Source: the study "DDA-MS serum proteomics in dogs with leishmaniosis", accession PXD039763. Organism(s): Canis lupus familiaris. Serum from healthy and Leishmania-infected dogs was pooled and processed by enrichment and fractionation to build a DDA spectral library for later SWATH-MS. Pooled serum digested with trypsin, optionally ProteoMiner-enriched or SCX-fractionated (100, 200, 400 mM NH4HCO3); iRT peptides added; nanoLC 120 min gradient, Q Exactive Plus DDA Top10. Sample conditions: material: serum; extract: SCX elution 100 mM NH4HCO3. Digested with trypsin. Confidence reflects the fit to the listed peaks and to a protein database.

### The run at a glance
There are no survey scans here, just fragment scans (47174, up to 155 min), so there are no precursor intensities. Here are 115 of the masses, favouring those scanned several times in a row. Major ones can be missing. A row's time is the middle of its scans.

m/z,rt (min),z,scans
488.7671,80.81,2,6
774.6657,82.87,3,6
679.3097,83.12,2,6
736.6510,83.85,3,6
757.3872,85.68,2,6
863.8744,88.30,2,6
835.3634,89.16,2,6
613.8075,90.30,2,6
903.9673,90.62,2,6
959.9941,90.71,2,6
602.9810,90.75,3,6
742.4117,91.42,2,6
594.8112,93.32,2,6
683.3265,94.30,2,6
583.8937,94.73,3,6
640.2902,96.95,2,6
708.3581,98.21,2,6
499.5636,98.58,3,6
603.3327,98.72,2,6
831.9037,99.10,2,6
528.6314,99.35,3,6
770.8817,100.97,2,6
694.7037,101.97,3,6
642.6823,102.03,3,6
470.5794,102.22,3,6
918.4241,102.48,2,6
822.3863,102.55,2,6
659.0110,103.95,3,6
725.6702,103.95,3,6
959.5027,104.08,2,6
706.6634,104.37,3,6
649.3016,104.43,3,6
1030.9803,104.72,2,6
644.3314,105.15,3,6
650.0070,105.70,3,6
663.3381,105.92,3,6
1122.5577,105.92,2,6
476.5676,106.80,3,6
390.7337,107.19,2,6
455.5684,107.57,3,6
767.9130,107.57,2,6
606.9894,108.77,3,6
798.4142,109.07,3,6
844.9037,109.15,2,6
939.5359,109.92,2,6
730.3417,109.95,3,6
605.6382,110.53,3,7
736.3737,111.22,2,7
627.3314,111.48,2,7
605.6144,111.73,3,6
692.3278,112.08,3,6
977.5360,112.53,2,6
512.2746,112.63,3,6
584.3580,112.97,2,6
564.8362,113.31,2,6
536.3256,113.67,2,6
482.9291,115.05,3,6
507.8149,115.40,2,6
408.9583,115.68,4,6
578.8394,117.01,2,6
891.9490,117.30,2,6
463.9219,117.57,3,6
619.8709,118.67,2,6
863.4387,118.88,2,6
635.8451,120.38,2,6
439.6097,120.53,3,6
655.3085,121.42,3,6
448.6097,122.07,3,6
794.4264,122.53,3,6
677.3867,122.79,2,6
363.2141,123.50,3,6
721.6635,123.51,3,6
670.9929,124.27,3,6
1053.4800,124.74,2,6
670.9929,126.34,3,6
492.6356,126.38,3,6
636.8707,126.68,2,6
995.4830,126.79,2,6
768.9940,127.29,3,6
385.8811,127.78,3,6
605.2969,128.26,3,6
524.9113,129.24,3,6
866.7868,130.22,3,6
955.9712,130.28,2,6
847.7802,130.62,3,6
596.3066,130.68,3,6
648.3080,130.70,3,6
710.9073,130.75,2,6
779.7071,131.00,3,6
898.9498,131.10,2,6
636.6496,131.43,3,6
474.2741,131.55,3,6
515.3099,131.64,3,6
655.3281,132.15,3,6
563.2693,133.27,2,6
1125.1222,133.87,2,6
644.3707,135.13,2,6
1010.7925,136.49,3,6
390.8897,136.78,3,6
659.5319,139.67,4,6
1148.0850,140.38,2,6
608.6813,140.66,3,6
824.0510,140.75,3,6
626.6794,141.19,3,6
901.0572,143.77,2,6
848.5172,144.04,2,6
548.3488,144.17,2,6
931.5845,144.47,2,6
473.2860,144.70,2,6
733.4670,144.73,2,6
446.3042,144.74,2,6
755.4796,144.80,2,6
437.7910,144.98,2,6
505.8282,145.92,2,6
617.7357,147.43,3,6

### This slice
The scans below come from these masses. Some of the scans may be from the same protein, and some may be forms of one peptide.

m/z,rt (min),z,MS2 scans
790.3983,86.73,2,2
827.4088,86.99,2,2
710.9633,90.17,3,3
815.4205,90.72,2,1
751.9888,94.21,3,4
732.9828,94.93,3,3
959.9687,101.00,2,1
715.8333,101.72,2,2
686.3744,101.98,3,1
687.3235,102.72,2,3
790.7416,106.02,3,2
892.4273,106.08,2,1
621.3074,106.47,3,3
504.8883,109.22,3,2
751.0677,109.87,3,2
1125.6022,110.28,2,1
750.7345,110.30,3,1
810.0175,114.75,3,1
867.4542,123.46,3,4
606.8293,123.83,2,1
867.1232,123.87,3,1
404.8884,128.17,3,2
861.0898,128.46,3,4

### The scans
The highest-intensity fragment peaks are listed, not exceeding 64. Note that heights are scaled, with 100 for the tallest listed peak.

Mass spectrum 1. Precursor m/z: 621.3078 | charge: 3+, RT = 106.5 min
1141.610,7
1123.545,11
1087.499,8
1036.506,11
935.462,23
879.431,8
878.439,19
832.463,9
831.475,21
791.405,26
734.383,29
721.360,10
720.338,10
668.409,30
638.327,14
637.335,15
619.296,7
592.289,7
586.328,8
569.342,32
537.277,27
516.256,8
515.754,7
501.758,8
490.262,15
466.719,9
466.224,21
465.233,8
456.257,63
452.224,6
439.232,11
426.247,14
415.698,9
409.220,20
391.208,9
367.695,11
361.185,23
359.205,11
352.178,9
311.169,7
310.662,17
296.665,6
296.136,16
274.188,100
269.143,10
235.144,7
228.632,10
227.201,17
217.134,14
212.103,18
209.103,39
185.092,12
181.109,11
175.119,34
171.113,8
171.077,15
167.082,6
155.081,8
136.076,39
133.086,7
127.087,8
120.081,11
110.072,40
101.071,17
Best match: HASLQTTSTGSGPFTDVR
Match confidence: 99%
Source protein: Fibronectin (FN1, Q28275)
Matched peaks:
y2: 274.188
imm H: 110.072
b2: 209.103
y1: 175.119
y6: 734.383
b5: 537.277
y7: 791.405
y9: 935.462
b7-18^2: 361.185
b4: 409.220
y8: 878.439
b6-18^2: 310.662
imm Q: 101.071
b3: 296.136
y4: 490.262
y5: 637.335
b6: 638.327
y10: 1036.506
y6^2: 367.695
imm F: 120.081
a2: 181.109
y11: 1123.545
b7-18: 721.360
b5^2: 269.143
b4-18: 391.208
internal-GP: 155.081
internal-GP-28: 127.087
Another precursor seems to contribute: TPGQAHQPNVYVLPPSR, 3+, precursor 621.00. Ions: y3 359.205, y4 456.257, y5 569.342, y6 668.409, b7 720.338, y7 831.475

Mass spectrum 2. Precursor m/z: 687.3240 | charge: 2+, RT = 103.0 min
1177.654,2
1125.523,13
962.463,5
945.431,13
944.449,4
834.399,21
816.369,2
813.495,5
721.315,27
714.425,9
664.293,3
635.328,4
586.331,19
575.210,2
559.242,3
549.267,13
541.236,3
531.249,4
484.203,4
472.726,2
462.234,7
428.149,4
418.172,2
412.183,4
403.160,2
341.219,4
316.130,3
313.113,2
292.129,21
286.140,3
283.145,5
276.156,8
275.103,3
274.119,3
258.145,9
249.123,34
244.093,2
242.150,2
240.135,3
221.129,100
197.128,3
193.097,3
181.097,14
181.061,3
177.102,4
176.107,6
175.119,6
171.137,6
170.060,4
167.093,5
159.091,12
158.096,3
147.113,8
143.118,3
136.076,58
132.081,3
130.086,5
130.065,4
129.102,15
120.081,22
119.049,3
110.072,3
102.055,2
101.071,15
Best match: TFYQIGDSWEK
Match confidence: 99%
Source protein: Fibronectin (FN1, Q28275)
Matched peaks:
a2: 221.129
imm Y: 136.076
b2: 249.123
y6: 721.315
imm F: 120.081
internal-YQ: 292.129
y7: 834.399
y1-18: 129.102
imm Q: 101.071
y4: 549.267
y9: 1125.523
y8-17: 945.431
imm W: 159.091
y2-18: 258.145
y2: 276.156
y1: 147.113
y3: 462.234
y8: 962.463
y1-17: 130.086
b3: 412.183
y8-18: 944.449
internal-SW: 274.119
internal-WE: 316.130
y5: 664.293
internal-IGD: 286.140
internal-QI: 242.150
y8-18^2: 472.726
imm E: 102.055
internal-SWE: 403.160

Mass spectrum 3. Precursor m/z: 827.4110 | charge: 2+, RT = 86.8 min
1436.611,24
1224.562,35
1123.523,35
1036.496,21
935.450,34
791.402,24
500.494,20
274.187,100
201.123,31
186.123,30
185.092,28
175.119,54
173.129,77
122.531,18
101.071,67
Relative to scan 1, the neutral mass is about 208.09 Da lighter. Recurring here: that scan's y1, y2, y7, y9, y10 and y11. Moved by the same mass: that scan's b4 to 201.123 (b2 here).
Best match: SLQTTSTGSGPFTDVR
Match confidence: 99%
Source protein: Fibronectin (FN1, Q28275)
Matched peaks:
y2: 274.187
a2: 173.129
imm Q: 101.071
y1: 175.119
y12: 1224.562
y11: 1123.523
y9: 935.450
b2: 201.123
y7: 791.402
y10: 1036.496

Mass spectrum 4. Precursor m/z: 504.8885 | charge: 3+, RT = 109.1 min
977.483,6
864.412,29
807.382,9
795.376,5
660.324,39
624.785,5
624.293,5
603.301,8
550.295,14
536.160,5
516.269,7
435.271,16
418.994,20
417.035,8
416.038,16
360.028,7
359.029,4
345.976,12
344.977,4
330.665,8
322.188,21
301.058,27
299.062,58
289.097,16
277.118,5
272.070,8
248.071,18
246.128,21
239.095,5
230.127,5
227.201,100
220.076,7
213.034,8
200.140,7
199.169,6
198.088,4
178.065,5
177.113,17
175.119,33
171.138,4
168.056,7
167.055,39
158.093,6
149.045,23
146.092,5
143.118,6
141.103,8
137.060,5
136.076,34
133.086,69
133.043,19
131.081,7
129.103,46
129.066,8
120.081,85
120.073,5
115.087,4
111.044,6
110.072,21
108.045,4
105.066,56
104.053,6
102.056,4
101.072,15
Best match: SC(cam)QC(cam)LGFGSGHFR
Match confidence: 99%
Source protein: Fibronectin (FN1, Q28275)
Matched peaks:
imm F: 120.081
y6: 660.324
y1: 175.119
y8: 864.412
imm H: 110.072
y2: 322.188
imm C(cam): 133.043
b2: 248.071
imm Q: 101.072
y5: 603.301
y6^2: 330.665
y4: 516.269
a2: 220.076
y1-17: 158.093
b4: 536.160
y11-17^2: 624.785
y3^2: 230.127
y11-18^2: 624.293

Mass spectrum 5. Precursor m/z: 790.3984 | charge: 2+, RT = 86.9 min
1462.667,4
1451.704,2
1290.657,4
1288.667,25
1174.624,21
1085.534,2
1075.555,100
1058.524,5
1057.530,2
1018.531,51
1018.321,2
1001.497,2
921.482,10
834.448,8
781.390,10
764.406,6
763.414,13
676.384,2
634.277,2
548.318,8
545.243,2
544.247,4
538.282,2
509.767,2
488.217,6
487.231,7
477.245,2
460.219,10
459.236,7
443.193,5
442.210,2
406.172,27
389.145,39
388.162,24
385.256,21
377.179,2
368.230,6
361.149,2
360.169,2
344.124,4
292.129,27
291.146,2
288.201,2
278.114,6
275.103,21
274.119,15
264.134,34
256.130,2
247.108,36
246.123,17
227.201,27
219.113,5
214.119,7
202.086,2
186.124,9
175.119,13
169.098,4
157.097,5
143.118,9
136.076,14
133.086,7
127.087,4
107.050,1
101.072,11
Best match: QYNVGPSASQYPLR
Match confidence: 99%
Source protein: Fibronectin (FN1, Q28275)
Matched peaks:
y10: 1075.555
y9: 1018.531
b3-17: 389.145
a2: 264.134
b3: 406.172
b2: 292.129
y12: 1288.667
b3-18: 388.162
b2-17: 275.103
y3: 385.256
y11: 1174.624
b2-18: 274.119
imm Y: 136.076
y6: 763.414
y1: 175.119
a1: 101.072
p-18^2: 781.390
y8: 921.482
internal-NV-28: 186.124
y7: 834.448
y4: 548.318
b4-18: 487.231
internal-NV: 214.119
internal-YN: 278.114
b4-17: 488.217
y3-17: 368.230
y10-17: 1058.524
internal-VG: 157.097
b5-18: 544.247
y9^2: 509.767
y2: 288.201
y5: 676.384
b5-17: 545.243
y10-18: 1057.530
internal-YNV: 377.179
internal-PSA: 256.130
y9-17: 1001.497
y10^2: 538.282

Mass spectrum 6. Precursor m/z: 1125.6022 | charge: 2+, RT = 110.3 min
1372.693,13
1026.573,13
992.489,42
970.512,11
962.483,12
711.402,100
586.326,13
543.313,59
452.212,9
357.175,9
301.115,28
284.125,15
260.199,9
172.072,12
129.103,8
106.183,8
Best match: NGESQPLVQTAVTTIPAPADLK
Match confidence: 90%
Source protein: Fibronectin (FN1, Q28275)
Matched peaks:
y7: 711.402
y5: 543.313
b3: 301.115
internal-PAD: 284.125
y10: 1026.573
b2: 172.072
internal-PAPAD: 452.212
y2: 260.199
y1-18: 129.103

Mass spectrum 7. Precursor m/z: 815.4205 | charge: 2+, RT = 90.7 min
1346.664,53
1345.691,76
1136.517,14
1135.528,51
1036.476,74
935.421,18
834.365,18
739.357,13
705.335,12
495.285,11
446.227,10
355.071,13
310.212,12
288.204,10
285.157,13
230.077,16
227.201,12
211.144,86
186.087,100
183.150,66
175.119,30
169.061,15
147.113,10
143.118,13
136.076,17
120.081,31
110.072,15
Best match: ANVPLVTTEEC(cam)QIR
Match confidence: 99%
Source protein: Coagulation factor XI (F11, A0A8C0NKK8)
Matched peaks:
b2: 186.087
internal-PL: 211.144
y11: 1345.691
y8: 1036.476
internal-PL-28: 183.150
y9: 1135.528
y1: 175.119
y7: 935.421
y6: 834.365
b2-17: 169.061
b3: 285.157
y5: 705.335
internal-VPL: 310.212
b5: 495.285
y2: 288.204

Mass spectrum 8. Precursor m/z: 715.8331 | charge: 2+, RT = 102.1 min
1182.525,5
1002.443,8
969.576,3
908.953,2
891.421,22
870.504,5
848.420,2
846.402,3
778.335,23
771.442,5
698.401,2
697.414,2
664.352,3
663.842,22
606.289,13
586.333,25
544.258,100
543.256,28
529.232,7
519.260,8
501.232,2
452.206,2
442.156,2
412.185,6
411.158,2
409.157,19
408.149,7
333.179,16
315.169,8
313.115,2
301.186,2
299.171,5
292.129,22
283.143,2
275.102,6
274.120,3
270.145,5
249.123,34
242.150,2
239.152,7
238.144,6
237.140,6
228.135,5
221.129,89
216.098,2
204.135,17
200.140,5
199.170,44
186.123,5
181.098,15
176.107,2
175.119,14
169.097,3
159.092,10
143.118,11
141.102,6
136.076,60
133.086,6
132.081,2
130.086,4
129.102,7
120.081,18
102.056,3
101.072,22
Relative to scan 2, this peptide measures about 57.02 Da heavier. Recurring here: scan 2's b2 and b3. Moved by the same mass: scan 2's y2 to 333.179, y3 to 519.260, y4 to 606.289, y6 to 778.335, y7 to 891.421.
Best match: TFYQIGDSWE(cam)K
Match confidence: 65%
Alternatives: TFYQIGDSWEK(cam), 10%
Source protein: Fibronectin (FN1, Q28275), if the peptide is right
Matched peaks under the best match:
a2: 221.129
imm Y: 136.076
b2: 249.123
y6: 778.335
y7: 891.421
internal-YQ: 292.129
imm Q: 101.072
imm F: 120.081
y2: 333.179
y4: 606.289
imm W: 159.092
y3: 519.260
y2-18: 315.169
y8-17: 1002.443
y1-18: 129.102
b3: 412.185
internal-QIG: 299.171
y9: 1182.525
y1-17: 130.086
internal-SW: 274.120
internal-QI: 242.150
y8-18^2: 501.232

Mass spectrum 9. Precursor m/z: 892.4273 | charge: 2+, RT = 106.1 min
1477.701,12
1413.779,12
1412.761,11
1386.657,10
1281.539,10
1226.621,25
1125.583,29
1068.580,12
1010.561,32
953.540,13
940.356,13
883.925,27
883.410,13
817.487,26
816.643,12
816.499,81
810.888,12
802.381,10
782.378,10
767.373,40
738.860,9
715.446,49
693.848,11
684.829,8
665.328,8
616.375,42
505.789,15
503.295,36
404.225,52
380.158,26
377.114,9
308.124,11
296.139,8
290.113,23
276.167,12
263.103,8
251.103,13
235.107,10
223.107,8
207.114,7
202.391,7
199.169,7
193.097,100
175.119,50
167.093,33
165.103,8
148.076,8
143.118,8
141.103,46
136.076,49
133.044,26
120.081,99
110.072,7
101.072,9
Best match: YSFC(cam)TDH(cam)TVLVQTR
Match confidence: 75%
Source protein: Fibronectin (FN1, Q28275), if the peptide is right
Matched peaks:
imm F: 120.081
y7: 816.499
y3: 404.225
y1: 175.119
imm Y: 136.076
y6: 715.446
y5: 616.375
y12^2: 767.373
y4: 503.295
y8: 1010.561
y9: 1125.583
p-17^2: 883.925
imm C(cam): 133.044
b3-18: 380.158
y8^2: 505.789
b2: 251.103
p-18^2: 883.410
y13^2: 810.888
y2: 276.167
y11^2: 693.848
y11: 1386.657
y13-17^2: 802.381
internal-SF: 235.107
b10: 1281.539
imm Q: 101.072
internal-C(cam)TD: 377.114
y11-18^2: 684.829
a2: 223.107
imm H: 110.072
internal-SF-28: 207.114

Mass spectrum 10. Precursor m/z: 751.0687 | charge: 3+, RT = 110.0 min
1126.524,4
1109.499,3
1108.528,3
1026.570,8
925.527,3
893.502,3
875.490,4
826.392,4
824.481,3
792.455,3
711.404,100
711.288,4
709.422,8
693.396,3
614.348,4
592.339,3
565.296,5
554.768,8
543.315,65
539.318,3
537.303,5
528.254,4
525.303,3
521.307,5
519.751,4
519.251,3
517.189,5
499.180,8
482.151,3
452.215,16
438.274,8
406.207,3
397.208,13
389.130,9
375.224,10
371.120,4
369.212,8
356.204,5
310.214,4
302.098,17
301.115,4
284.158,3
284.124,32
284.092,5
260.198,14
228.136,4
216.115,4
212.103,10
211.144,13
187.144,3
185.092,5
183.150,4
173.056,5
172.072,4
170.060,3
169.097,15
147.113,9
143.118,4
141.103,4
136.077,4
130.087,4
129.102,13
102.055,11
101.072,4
Against scan 6, this peptide measures about 0.99 Da heavier. The peaks in common include scan 6's y2, y5, y7 and y10.
Best match: N(deam)GESQPLVQTAVTTIPAPADLK
Match confidence: 98%
Source protein: Fibronectin (FN1, Q28275)
Matched peaks:
y7: 711.404
y5: 543.315
internal-PAD: 284.124
b3: 302.098
internal-PAPAD: 452.215
internal-PA: 169.097
y2: 260.198
internal-PL: 211.144
internal-PADL: 397.208
y1-18: 129.102
imm E: 102.055
y3: 375.224
b4: 389.130
y1: 147.113
y10: 1026.570
b5-18: 499.180
internal-QPLV: 438.274
b3-18: 284.092
b5: 517.189
y7^2: 356.204
b2: 173.056
internal-PAPADL: 565.296
internal-PA-28: 141.103
b8: 826.392
b11: 1126.524
internal-PL-28: 183.150
internal-PLV: 310.214
y6: 614.348
imm Q: 101.072
b4-18: 371.120
internal-VQ: 228.136
y1-17: 130.087
y5-18: 525.303
y9: 925.527
y8: 824.481
b11-17: 1109.499
y7-18: 693.396
b11-18: 1108.528
internal-PLVQT: 539.318

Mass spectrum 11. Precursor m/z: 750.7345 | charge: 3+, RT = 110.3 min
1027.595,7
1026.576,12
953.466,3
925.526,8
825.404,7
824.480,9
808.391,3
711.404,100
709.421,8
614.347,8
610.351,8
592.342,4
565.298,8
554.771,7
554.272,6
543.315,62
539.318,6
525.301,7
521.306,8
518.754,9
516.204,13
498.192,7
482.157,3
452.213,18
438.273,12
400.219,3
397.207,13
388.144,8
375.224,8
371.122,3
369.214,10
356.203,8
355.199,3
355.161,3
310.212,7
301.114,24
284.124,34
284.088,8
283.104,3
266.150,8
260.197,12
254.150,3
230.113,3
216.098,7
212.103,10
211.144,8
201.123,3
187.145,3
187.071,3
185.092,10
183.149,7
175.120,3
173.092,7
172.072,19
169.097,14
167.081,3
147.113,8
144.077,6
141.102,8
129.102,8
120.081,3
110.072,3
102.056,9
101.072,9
Same neutral mass as scan 6, at another charge and at about the same time. Recurring here: scan 6's b2, b3, y2, y5, y7 and y10.
Best match: NGESQPLVQTAVTTIPAPADLK
Match confidence: 90%
Source protein: Fibronectin (FN1, Q28275)
Matched peaks:
y7: 711.404
y5: 543.315
internal-PAD: 284.124
b3: 301.114
b2: 172.072
internal-PAPAD: 452.213
internal-PA: 169.097
internal-PADL: 397.207
b5: 516.204
y10: 1026.576
y2: 260.197
internal-QPLV: 438.273
internal-QT-18: 212.103
y8: 824.480
imm Q: 101.072
imm E: 102.056
b3-17: 284.088
internal-PL: 211.144
y1: 147.113
y3: 375.224
internal-PAPADL: 565.298
y1-18: 129.102
internal-PAP: 266.150
y9: 925.526
internal-PLVQTA: 610.351
y7^2: 356.203
internal-PA-28: 141.102
b4: 388.144
y6: 614.347
internal-PL-28: 183.149
b5-18: 498.192
internal-PLV: 310.212
internal-SQ: 216.098
y5-18: 525.301
b8: 825.404
internal-TA: 173.092
internal-PLVQT: 539.318
a2: 144.077
b4-17: 371.122
internal-QT: 230.113
internal-GE: 187.071
internal-VQTA: 400.219
internal-APAD: 355.161
b8-17: 808.391
b3-18: 283.104
b9: 953.466
internal-VT: 201.123

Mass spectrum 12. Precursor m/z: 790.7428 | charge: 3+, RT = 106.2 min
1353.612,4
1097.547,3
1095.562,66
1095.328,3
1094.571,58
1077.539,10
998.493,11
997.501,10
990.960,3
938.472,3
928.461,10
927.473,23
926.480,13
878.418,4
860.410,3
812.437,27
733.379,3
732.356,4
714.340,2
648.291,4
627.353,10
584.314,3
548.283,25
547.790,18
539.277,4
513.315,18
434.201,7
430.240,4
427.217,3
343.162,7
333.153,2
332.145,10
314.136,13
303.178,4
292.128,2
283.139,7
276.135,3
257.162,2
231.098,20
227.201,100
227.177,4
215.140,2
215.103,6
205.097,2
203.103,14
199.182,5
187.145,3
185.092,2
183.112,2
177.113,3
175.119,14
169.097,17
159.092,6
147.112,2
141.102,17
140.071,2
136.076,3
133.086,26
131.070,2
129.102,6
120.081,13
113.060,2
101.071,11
Best match: TETITGFQVDAIPANGQNPIQR
Match confidence: 99%
Source protein: Fibronectin (FN1, Q28275)
Matched peaks:
y10: 1094.571
y7: 812.437
b2: 231.098
y10^2: 547.790
y4: 513.315
y1: 175.119
a2: 203.103
b3-18: 314.136
y8: 926.480
imm F: 120.081
imm Q: 101.071
y10-17: 1077.539
b3: 332.145
y5: 627.353
internal-TGFQ: 434.201
internal-PAN: 283.139
internal-QVD: 343.162
y2: 303.178
y10-17^2: 539.277
b7-18: 732.356
b8: 878.418
b4-18: 427.217
b8-18: 860.410
internal-GFQ: 333.153
y4^2: 257.162

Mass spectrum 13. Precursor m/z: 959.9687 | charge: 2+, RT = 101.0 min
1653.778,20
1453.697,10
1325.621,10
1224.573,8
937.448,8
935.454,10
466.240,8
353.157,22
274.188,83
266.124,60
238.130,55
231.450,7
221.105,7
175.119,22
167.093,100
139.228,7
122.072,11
Best match: H(cam)ASLQTTSTGSGPFTDVR
Match confidence: 25%
Alternatives: (cam)-HASLQTTSTGSGPFTDVR, 15%
Source protein: Fibronectin (FN1, Q28275), if the peptide is right
Matched peaks under the best match:
a1: 167.093
y2: 274.188
b2: 266.124
a2: 238.130
y1: 175.119
b3: 353.157
y16: 1653.778
y13: 1325.621
y9: 935.454
y14: 1453.697
b4: 466.240
y12: 1224.573

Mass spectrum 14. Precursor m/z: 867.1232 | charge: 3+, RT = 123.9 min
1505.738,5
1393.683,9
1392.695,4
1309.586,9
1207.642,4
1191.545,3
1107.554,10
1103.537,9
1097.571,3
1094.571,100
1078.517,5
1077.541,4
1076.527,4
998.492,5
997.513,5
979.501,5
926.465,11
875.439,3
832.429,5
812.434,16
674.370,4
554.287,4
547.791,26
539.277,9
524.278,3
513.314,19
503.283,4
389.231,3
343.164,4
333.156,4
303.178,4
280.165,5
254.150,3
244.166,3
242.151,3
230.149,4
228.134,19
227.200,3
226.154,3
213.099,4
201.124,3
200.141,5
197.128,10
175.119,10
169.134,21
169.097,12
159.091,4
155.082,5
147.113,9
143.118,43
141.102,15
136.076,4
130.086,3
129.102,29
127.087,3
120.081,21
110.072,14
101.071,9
Compared with scan 12, the neutral mass is about 229.14 Da heavier. Recurring here: scan 12's y1, y2, y4, y7, y8, y10 and y10^2. Moved by the same mass: scan 12's b8 to 1107.554 (b10 here).
Best match: TKTETITGFQVDAIPANGQNPIQR
Match confidence: 99%
Source protein: Fibronectin (FN1, Q28275)
Matched peaks:
y10: 1094.571
y10^2: 547.791
imm F: 120.081
y4: 513.314
internal-QV: 228.134
y7: 812.434
internal-PA-28: 141.102
internal-PA: 169.097
y8: 926.465
b10: 1107.554
y1: 175.119
imm Q: 101.071
y10-17^2: 539.277
internal-QV-28: 200.141
y9: 997.513
b8: 832.429
b9: 979.501
internal-GFQ: 333.156
b10^2: 554.287
y10-17: 1077.541
y2: 303.178
y11: 1207.642
b13: 1392.695
b2: 230.149
b6: 674.370
y16-18^2: 875.439
internal-IQ: 242.151

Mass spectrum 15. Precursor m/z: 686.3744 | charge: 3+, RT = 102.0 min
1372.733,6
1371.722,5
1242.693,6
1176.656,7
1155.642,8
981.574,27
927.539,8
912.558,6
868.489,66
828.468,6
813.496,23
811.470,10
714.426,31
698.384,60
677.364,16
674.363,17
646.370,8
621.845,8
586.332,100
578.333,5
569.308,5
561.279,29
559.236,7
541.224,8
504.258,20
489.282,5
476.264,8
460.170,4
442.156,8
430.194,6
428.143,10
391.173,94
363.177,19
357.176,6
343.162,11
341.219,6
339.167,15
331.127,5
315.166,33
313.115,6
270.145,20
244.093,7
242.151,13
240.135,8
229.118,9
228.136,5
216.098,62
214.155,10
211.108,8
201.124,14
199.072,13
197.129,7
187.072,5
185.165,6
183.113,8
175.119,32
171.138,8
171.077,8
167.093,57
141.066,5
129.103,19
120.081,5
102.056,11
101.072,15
Best match: KWTGLAC(cam)LRAAVGSSPNIR
Match confidence: 60%
Source protein: Coiled-coil domain containing 70 (A0A8C0QCM6), if the peptide is right
Matched peaks:
b5: 586.332
y1: 175.119
y7-17^2: 357.176
b5-17: 569.308

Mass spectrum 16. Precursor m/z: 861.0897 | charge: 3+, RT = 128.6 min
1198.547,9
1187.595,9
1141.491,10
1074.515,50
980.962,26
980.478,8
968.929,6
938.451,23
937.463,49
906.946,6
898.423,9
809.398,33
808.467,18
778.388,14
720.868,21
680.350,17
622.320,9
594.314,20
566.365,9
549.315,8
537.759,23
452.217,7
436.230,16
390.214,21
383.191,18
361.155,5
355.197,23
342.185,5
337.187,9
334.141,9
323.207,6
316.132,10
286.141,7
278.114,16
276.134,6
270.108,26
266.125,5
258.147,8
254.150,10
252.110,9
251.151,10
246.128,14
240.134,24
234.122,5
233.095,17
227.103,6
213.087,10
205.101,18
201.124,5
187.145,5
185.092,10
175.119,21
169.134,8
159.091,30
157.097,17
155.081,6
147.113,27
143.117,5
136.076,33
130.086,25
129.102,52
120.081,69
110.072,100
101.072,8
Best match: (pyro)-QKPDGIFQEDGPVIHQEMIGGFR
Match confidence: 99%
Source protein: Complement C3 (C3, Q2UVX4, Bos taurus), a common contaminant
Matched peaks:
imm H: 110.072
imm F: 120.081
y9: 1074.515
y8: 937.463
y7: 809.398
internal-PDG: 270.108
b2: 240.134
y9^2: 537.759
y1: 175.119
y13^2: 720.868
y10^2: 594.314
internal-PDGI: 383.191
y6: 680.350
y4: 436.230
y14^2: 778.388
internal-GPV: 254.150
internal-IH: 251.151
internal-PD-28: 185.092
internal-PD: 213.087
y16-17^2: 898.423
b11: 1198.547
b6: 622.320
b3: 337.187
y10: 1187.595
y5: 549.315
y17^2: 980.478
imm Q: 101.072
b4: 452.217
internal-DGI: 286.141
internal-GP: 155.081
y16^2: 906.946
internal-FQ: 276.134
internal-HQ: 266.125

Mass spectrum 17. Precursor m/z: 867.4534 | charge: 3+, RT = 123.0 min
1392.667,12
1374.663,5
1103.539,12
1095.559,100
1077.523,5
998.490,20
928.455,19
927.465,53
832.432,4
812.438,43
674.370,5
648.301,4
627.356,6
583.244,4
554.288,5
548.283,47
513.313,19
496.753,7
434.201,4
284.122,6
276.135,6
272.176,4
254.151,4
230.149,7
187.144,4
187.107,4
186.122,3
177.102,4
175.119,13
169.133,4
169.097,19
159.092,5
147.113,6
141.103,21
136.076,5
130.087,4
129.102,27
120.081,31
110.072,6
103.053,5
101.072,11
Compared with scan 14, the neutral mass is about 0.99 Da heavier. Recurring here: scan 14's b2, b6, b8, b10^2, y1, y4 and y7. Shifted by that mass, divided by the ion's charge: scan 14's y8 to 927.465, y10 to 1095.559, y10^2 to 548.283.
Best match: TKTETITGFQVDAIPAN(deam)GQNPIQR
Match confidence: 90%
Source protein: Fibronectin (FN1, Q28275)
Matched peaks:
y10: 1095.559
y8: 927.465
y10^2: 548.283
y7: 812.438
imm F: 120.081
internal-PA-28: 141.103
internal-PA: 169.097
y4: 513.313
y1: 175.119
imm Q: 101.072
b2: 230.149
internal-PAN(deam): 284.122
internal-FQ: 276.135
y5: 627.356
b6: 674.370
b10^2: 554.288
b8: 832.432
internal-PAN(deam)GQN: 583.244
internal-TGFQ: 434.201

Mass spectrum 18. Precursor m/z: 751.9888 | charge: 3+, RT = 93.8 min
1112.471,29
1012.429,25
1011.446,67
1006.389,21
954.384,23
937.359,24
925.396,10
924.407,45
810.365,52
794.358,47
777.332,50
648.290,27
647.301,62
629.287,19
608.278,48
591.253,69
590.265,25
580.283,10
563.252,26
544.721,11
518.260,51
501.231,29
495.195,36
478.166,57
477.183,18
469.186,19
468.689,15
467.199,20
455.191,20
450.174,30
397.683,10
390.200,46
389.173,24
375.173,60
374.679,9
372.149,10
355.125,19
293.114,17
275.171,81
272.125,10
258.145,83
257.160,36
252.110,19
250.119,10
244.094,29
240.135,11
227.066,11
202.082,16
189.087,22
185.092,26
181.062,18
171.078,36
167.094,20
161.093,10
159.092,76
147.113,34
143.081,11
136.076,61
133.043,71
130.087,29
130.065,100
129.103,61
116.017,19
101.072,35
Best match: QDGH(cam)LWC(cam)STTSNYEQDQK
Match confidence: 65%
Alternatives: (cam)-QDGHLWC(cam)STTSNYEQDQK, 5%
Source protein: Fibronectin (FN1, Q28275), if the peptide is right
Matched peaks under the best match:
y2-17: 258.145
y2: 275.171
imm W: 159.092
imm C(cam): 133.043
b5-17: 591.253
y8: 1011.446
y5: 647.301
y1-18: 129.103
imm Y: 136.076
b4-17: 478.166
y6: 810.365
y4: 518.260
b6-17: 777.332
b5: 608.278
b6: 794.358
y3: 390.200
y7: 924.407
internal-ST-18: 171.078
y2-18: 257.160
b4: 495.195
a1: 101.072
y1: 147.113
b2: 244.094
y1-17: 130.087
y4-17: 501.231
b5-18: 590.265
b7-17: 937.359
b6-17^2: 389.173
b7: 954.384
internal-ST: 189.087
a4: 467.199
b7-17^2: 469.186
y5-18: 629.287
internal-GH(cam): 252.110
b4-18: 477.183
internal-YE: 293.114
internal-SN: 202.082
b7-18^2: 468.689
b2-17: 227.066
b6^2: 397.683
internal-ST-28: 161.093
internal-QDQ: 372.149
a5: 580.283

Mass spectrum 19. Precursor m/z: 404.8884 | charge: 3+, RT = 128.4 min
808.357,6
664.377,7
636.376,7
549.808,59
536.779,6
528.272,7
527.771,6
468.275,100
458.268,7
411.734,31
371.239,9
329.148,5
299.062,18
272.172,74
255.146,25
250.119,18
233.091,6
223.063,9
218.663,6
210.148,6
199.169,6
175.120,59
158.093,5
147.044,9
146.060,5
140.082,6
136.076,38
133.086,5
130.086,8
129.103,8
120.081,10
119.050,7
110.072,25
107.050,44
Best match: NNYLHLSVPR
Match confidence: 95%
Source protein: Complement C3 (C3, Q2UVX4, Bos taurus), a common contaminant
Matched peaks:
y2: 272.172
y9^2: 549.808
y1: 175.120
imm Y: 136.076
imm H: 110.072
y2-17: 255.146
y3: 371.239
y4: 458.268
y1-17: 158.093

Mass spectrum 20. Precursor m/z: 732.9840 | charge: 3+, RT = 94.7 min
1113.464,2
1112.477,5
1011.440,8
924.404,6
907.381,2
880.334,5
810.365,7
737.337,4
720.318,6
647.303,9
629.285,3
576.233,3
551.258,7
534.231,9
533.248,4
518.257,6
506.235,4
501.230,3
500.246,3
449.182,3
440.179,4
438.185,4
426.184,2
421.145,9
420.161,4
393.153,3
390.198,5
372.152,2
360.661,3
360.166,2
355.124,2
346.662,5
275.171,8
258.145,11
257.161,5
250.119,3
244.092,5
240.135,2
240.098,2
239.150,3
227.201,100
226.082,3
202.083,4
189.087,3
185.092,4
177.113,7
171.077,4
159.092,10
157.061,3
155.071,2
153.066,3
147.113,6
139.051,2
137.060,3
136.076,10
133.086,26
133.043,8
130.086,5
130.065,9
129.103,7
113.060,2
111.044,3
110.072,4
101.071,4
Best match: QDGHLWC(cam)STTSNYEQDQK
Match confidence: 99%
Source protein: Fibronectin (FN1, Q28275)
Matched peaks:
y2-17: 258.145
imm W: 159.092
imm Y: 136.076
b5-17: 534.231
b4-17: 421.145
y5: 647.303
imm C(cam): 133.043
y2: 275.171
y8: 1011.440
y1-18: 129.103
y6: 810.365
b5: 551.258
y1: 147.113
y4: 518.257
b6-17: 720.318
y7: 924.404
y2-18: 257.161
y3: 390.198
y9: 1112.477
b7-17: 880.334
b2: 244.092
y1-17: 130.086
b5-18: 533.248
b4-18: 420.161
internal-SN: 202.083
b6: 737.337
internal-ST-18: 171.077
a1: 101.071
b7-18^2: 440.179
imm H: 110.072
y4-17: 501.230
y4-18: 500.246
y5-18: 629.285
internal-ST: 189.087
b6-17^2: 360.661
b7^2: 449.182
b2-18: 226.082
internal-QDQ: 372.152
y7-17: 907.381
b6-18^2: 360.166

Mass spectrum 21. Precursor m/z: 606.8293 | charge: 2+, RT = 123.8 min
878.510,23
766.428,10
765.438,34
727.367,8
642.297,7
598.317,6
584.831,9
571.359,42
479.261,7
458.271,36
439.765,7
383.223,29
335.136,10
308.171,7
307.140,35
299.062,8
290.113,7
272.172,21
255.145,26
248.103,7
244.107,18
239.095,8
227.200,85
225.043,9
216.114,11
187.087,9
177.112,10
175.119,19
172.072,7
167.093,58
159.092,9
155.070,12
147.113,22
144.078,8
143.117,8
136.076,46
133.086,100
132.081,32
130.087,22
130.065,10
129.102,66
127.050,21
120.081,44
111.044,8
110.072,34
Same neutral mass as scan 19, at another charge, but 5 min earlier. Shared peaks include that scan's y1, y2 and y4.
Best match: NNYLHLSVPR
Match confidence: 55%
Source protein: Complement C3 (C3, Q2UVX4, Bos taurus), a common contaminant, if the peptide is right
Matched peaks:
imm Y: 136.076
y5: 571.359
y4: 458.271
imm H: 110.072
y2-17: 255.145
y2: 272.172
y1: 175.119
b5: 642.297
p-17^2: 598.317

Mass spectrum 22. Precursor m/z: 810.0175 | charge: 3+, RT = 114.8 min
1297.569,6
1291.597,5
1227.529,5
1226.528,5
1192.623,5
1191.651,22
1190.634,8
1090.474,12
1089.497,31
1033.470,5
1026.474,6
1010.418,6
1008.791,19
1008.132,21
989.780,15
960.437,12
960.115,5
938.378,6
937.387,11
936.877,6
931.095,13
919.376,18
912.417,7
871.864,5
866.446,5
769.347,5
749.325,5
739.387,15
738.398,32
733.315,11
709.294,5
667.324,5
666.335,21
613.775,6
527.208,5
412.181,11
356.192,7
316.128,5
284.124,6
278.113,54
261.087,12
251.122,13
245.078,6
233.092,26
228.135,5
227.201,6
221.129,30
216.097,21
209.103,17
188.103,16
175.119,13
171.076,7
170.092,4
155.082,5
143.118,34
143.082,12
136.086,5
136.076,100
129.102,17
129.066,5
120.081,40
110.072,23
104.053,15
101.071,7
Best match: unassigned

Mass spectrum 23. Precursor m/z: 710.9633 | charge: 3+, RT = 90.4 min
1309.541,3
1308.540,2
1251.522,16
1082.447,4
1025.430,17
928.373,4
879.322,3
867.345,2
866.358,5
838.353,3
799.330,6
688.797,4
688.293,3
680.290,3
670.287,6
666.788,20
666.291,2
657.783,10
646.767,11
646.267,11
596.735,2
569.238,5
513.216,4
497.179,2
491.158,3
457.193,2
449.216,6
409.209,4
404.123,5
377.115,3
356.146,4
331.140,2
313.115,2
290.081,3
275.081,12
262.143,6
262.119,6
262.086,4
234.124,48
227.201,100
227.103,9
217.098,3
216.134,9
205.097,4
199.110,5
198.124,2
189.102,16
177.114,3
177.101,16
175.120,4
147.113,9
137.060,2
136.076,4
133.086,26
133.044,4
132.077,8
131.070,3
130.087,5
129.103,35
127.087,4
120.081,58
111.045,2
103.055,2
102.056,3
Best match: (cam)-GFNC(cam)ESKPEPEETC(cam)FDK
Match confidence: 55%
Alternatives: GFNC(cam)E(cam)SKPEPEETC(cam)FDK, 10%
Source protein: Fibronectin (FN1, Q28275), if the peptide is right
Matched peaks under the best match:
imm F: 120.081
a2: 234.124
y1-18: 129.103
y8: 1025.430
y10: 1251.522
y1: 147.113
y5: 670.287
b2: 262.119
y2: 262.143
y6: 799.330
y1-17: 130.087
internal-NC(cam)E: 404.123
y4: 569.238
y8^2: 513.216
imm C(cam): 133.044
internal-EPE: 356.146
y3: 409.209
y7: 928.373
internal-C(cam)ES: 377.115
imm E: 102.056
internal-NC(cam)ES: 491.158
internal-PEET: 457.193

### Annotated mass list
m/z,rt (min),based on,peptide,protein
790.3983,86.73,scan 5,QYNVGPSASQYPLR,FN1
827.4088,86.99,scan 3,SLQTTSTGSGPFTDVR,FN1
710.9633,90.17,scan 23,(cam)-GFNC(cam)ESKPEPEETC(cam)FDK (uncertain),"FN1, if the peptide is right"
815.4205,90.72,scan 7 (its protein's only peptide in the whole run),ANVPLVTTEEC(cam)QIR,F11 (rests on one peptide)
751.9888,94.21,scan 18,QDGH(cam)LWC(cam)STTSNYEQDQK (uncertain),"FN1, if the peptide is right"
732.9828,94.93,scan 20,QDGHLWC(cam)STTSNYEQDQK,FN1
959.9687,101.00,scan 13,H(cam)ASLQTTSTGSGPFTDVR (only a guess),"FN1, if the peptide is right"
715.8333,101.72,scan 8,TFYQIGDSWE(cam)K (uncertain),"FN1, if the peptide is right"
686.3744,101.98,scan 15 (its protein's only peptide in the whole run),KWTGLAC(cam)LRAAVGSSPNIR (uncertain),"Coiled-coil domain containing 70 (A0A8C0QCM6), if the peptide is right (rests on one peptide)"
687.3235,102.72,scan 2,TFYQIGDSWEK,FN1
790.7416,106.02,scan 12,TETITGFQVDAIPANGQNPIQR,FN1
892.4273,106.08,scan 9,YSFC(cam)TDH(cam)TVLVQTR (uncertain),"FN1, if the peptide is right"
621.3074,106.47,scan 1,HASLQTTSTGSGPFTDVR,FN1
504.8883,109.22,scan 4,SC(cam)QC(cam)LGFGSGHFR,FN1
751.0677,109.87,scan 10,N(deam)GESQPLVQTAVTTIPAPADLK,FN1
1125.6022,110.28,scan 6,NGESQPLVQTAVTTIPAPADLK,FN1
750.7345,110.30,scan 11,NGESQPLVQTAVTTIPAPADLK,FN1
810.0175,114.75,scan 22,unassigned,-
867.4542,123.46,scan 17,TKTETITGFQVDAIPAN(deam)GQNPIQR,FN1
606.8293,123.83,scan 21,NNYLHLSVPR (uncertain),"C3 of Bos taurus, a contaminant, if the peptide is right"
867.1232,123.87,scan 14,TKTETITGFQVDAIPANGQNPIQR,FN1
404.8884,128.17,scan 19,NNYLHLSVPR,"C3 of Bos taurus, a contaminant"
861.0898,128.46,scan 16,(pyro)-QKPDGIFQEDGPVIHQEMIGGFR,"C3 of Bos taurus, a contaminant"

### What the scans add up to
- Scans 1, 2, 3, 4, 5, 6, 10, 11, 12, 14, 17 and 20: 9 peptides of Fibronectin (FN1, Q28275). These scans cover residues 250-267, 357-374, 532-542, 1005-1018, 1657-1678, 1785-1808 and 2055-2067 of its 2208 residues. Scans 8, 9, 13, 18 and 23 may belong here too.
- Scans 16 and 19: 2 peptides of Complement C3 (C3, Q2UVX4, Bos taurus), a common contaminant. These scans cover residues 451-460 and 1111-1133 of its 1661 residues. Scan 21 may belong here too.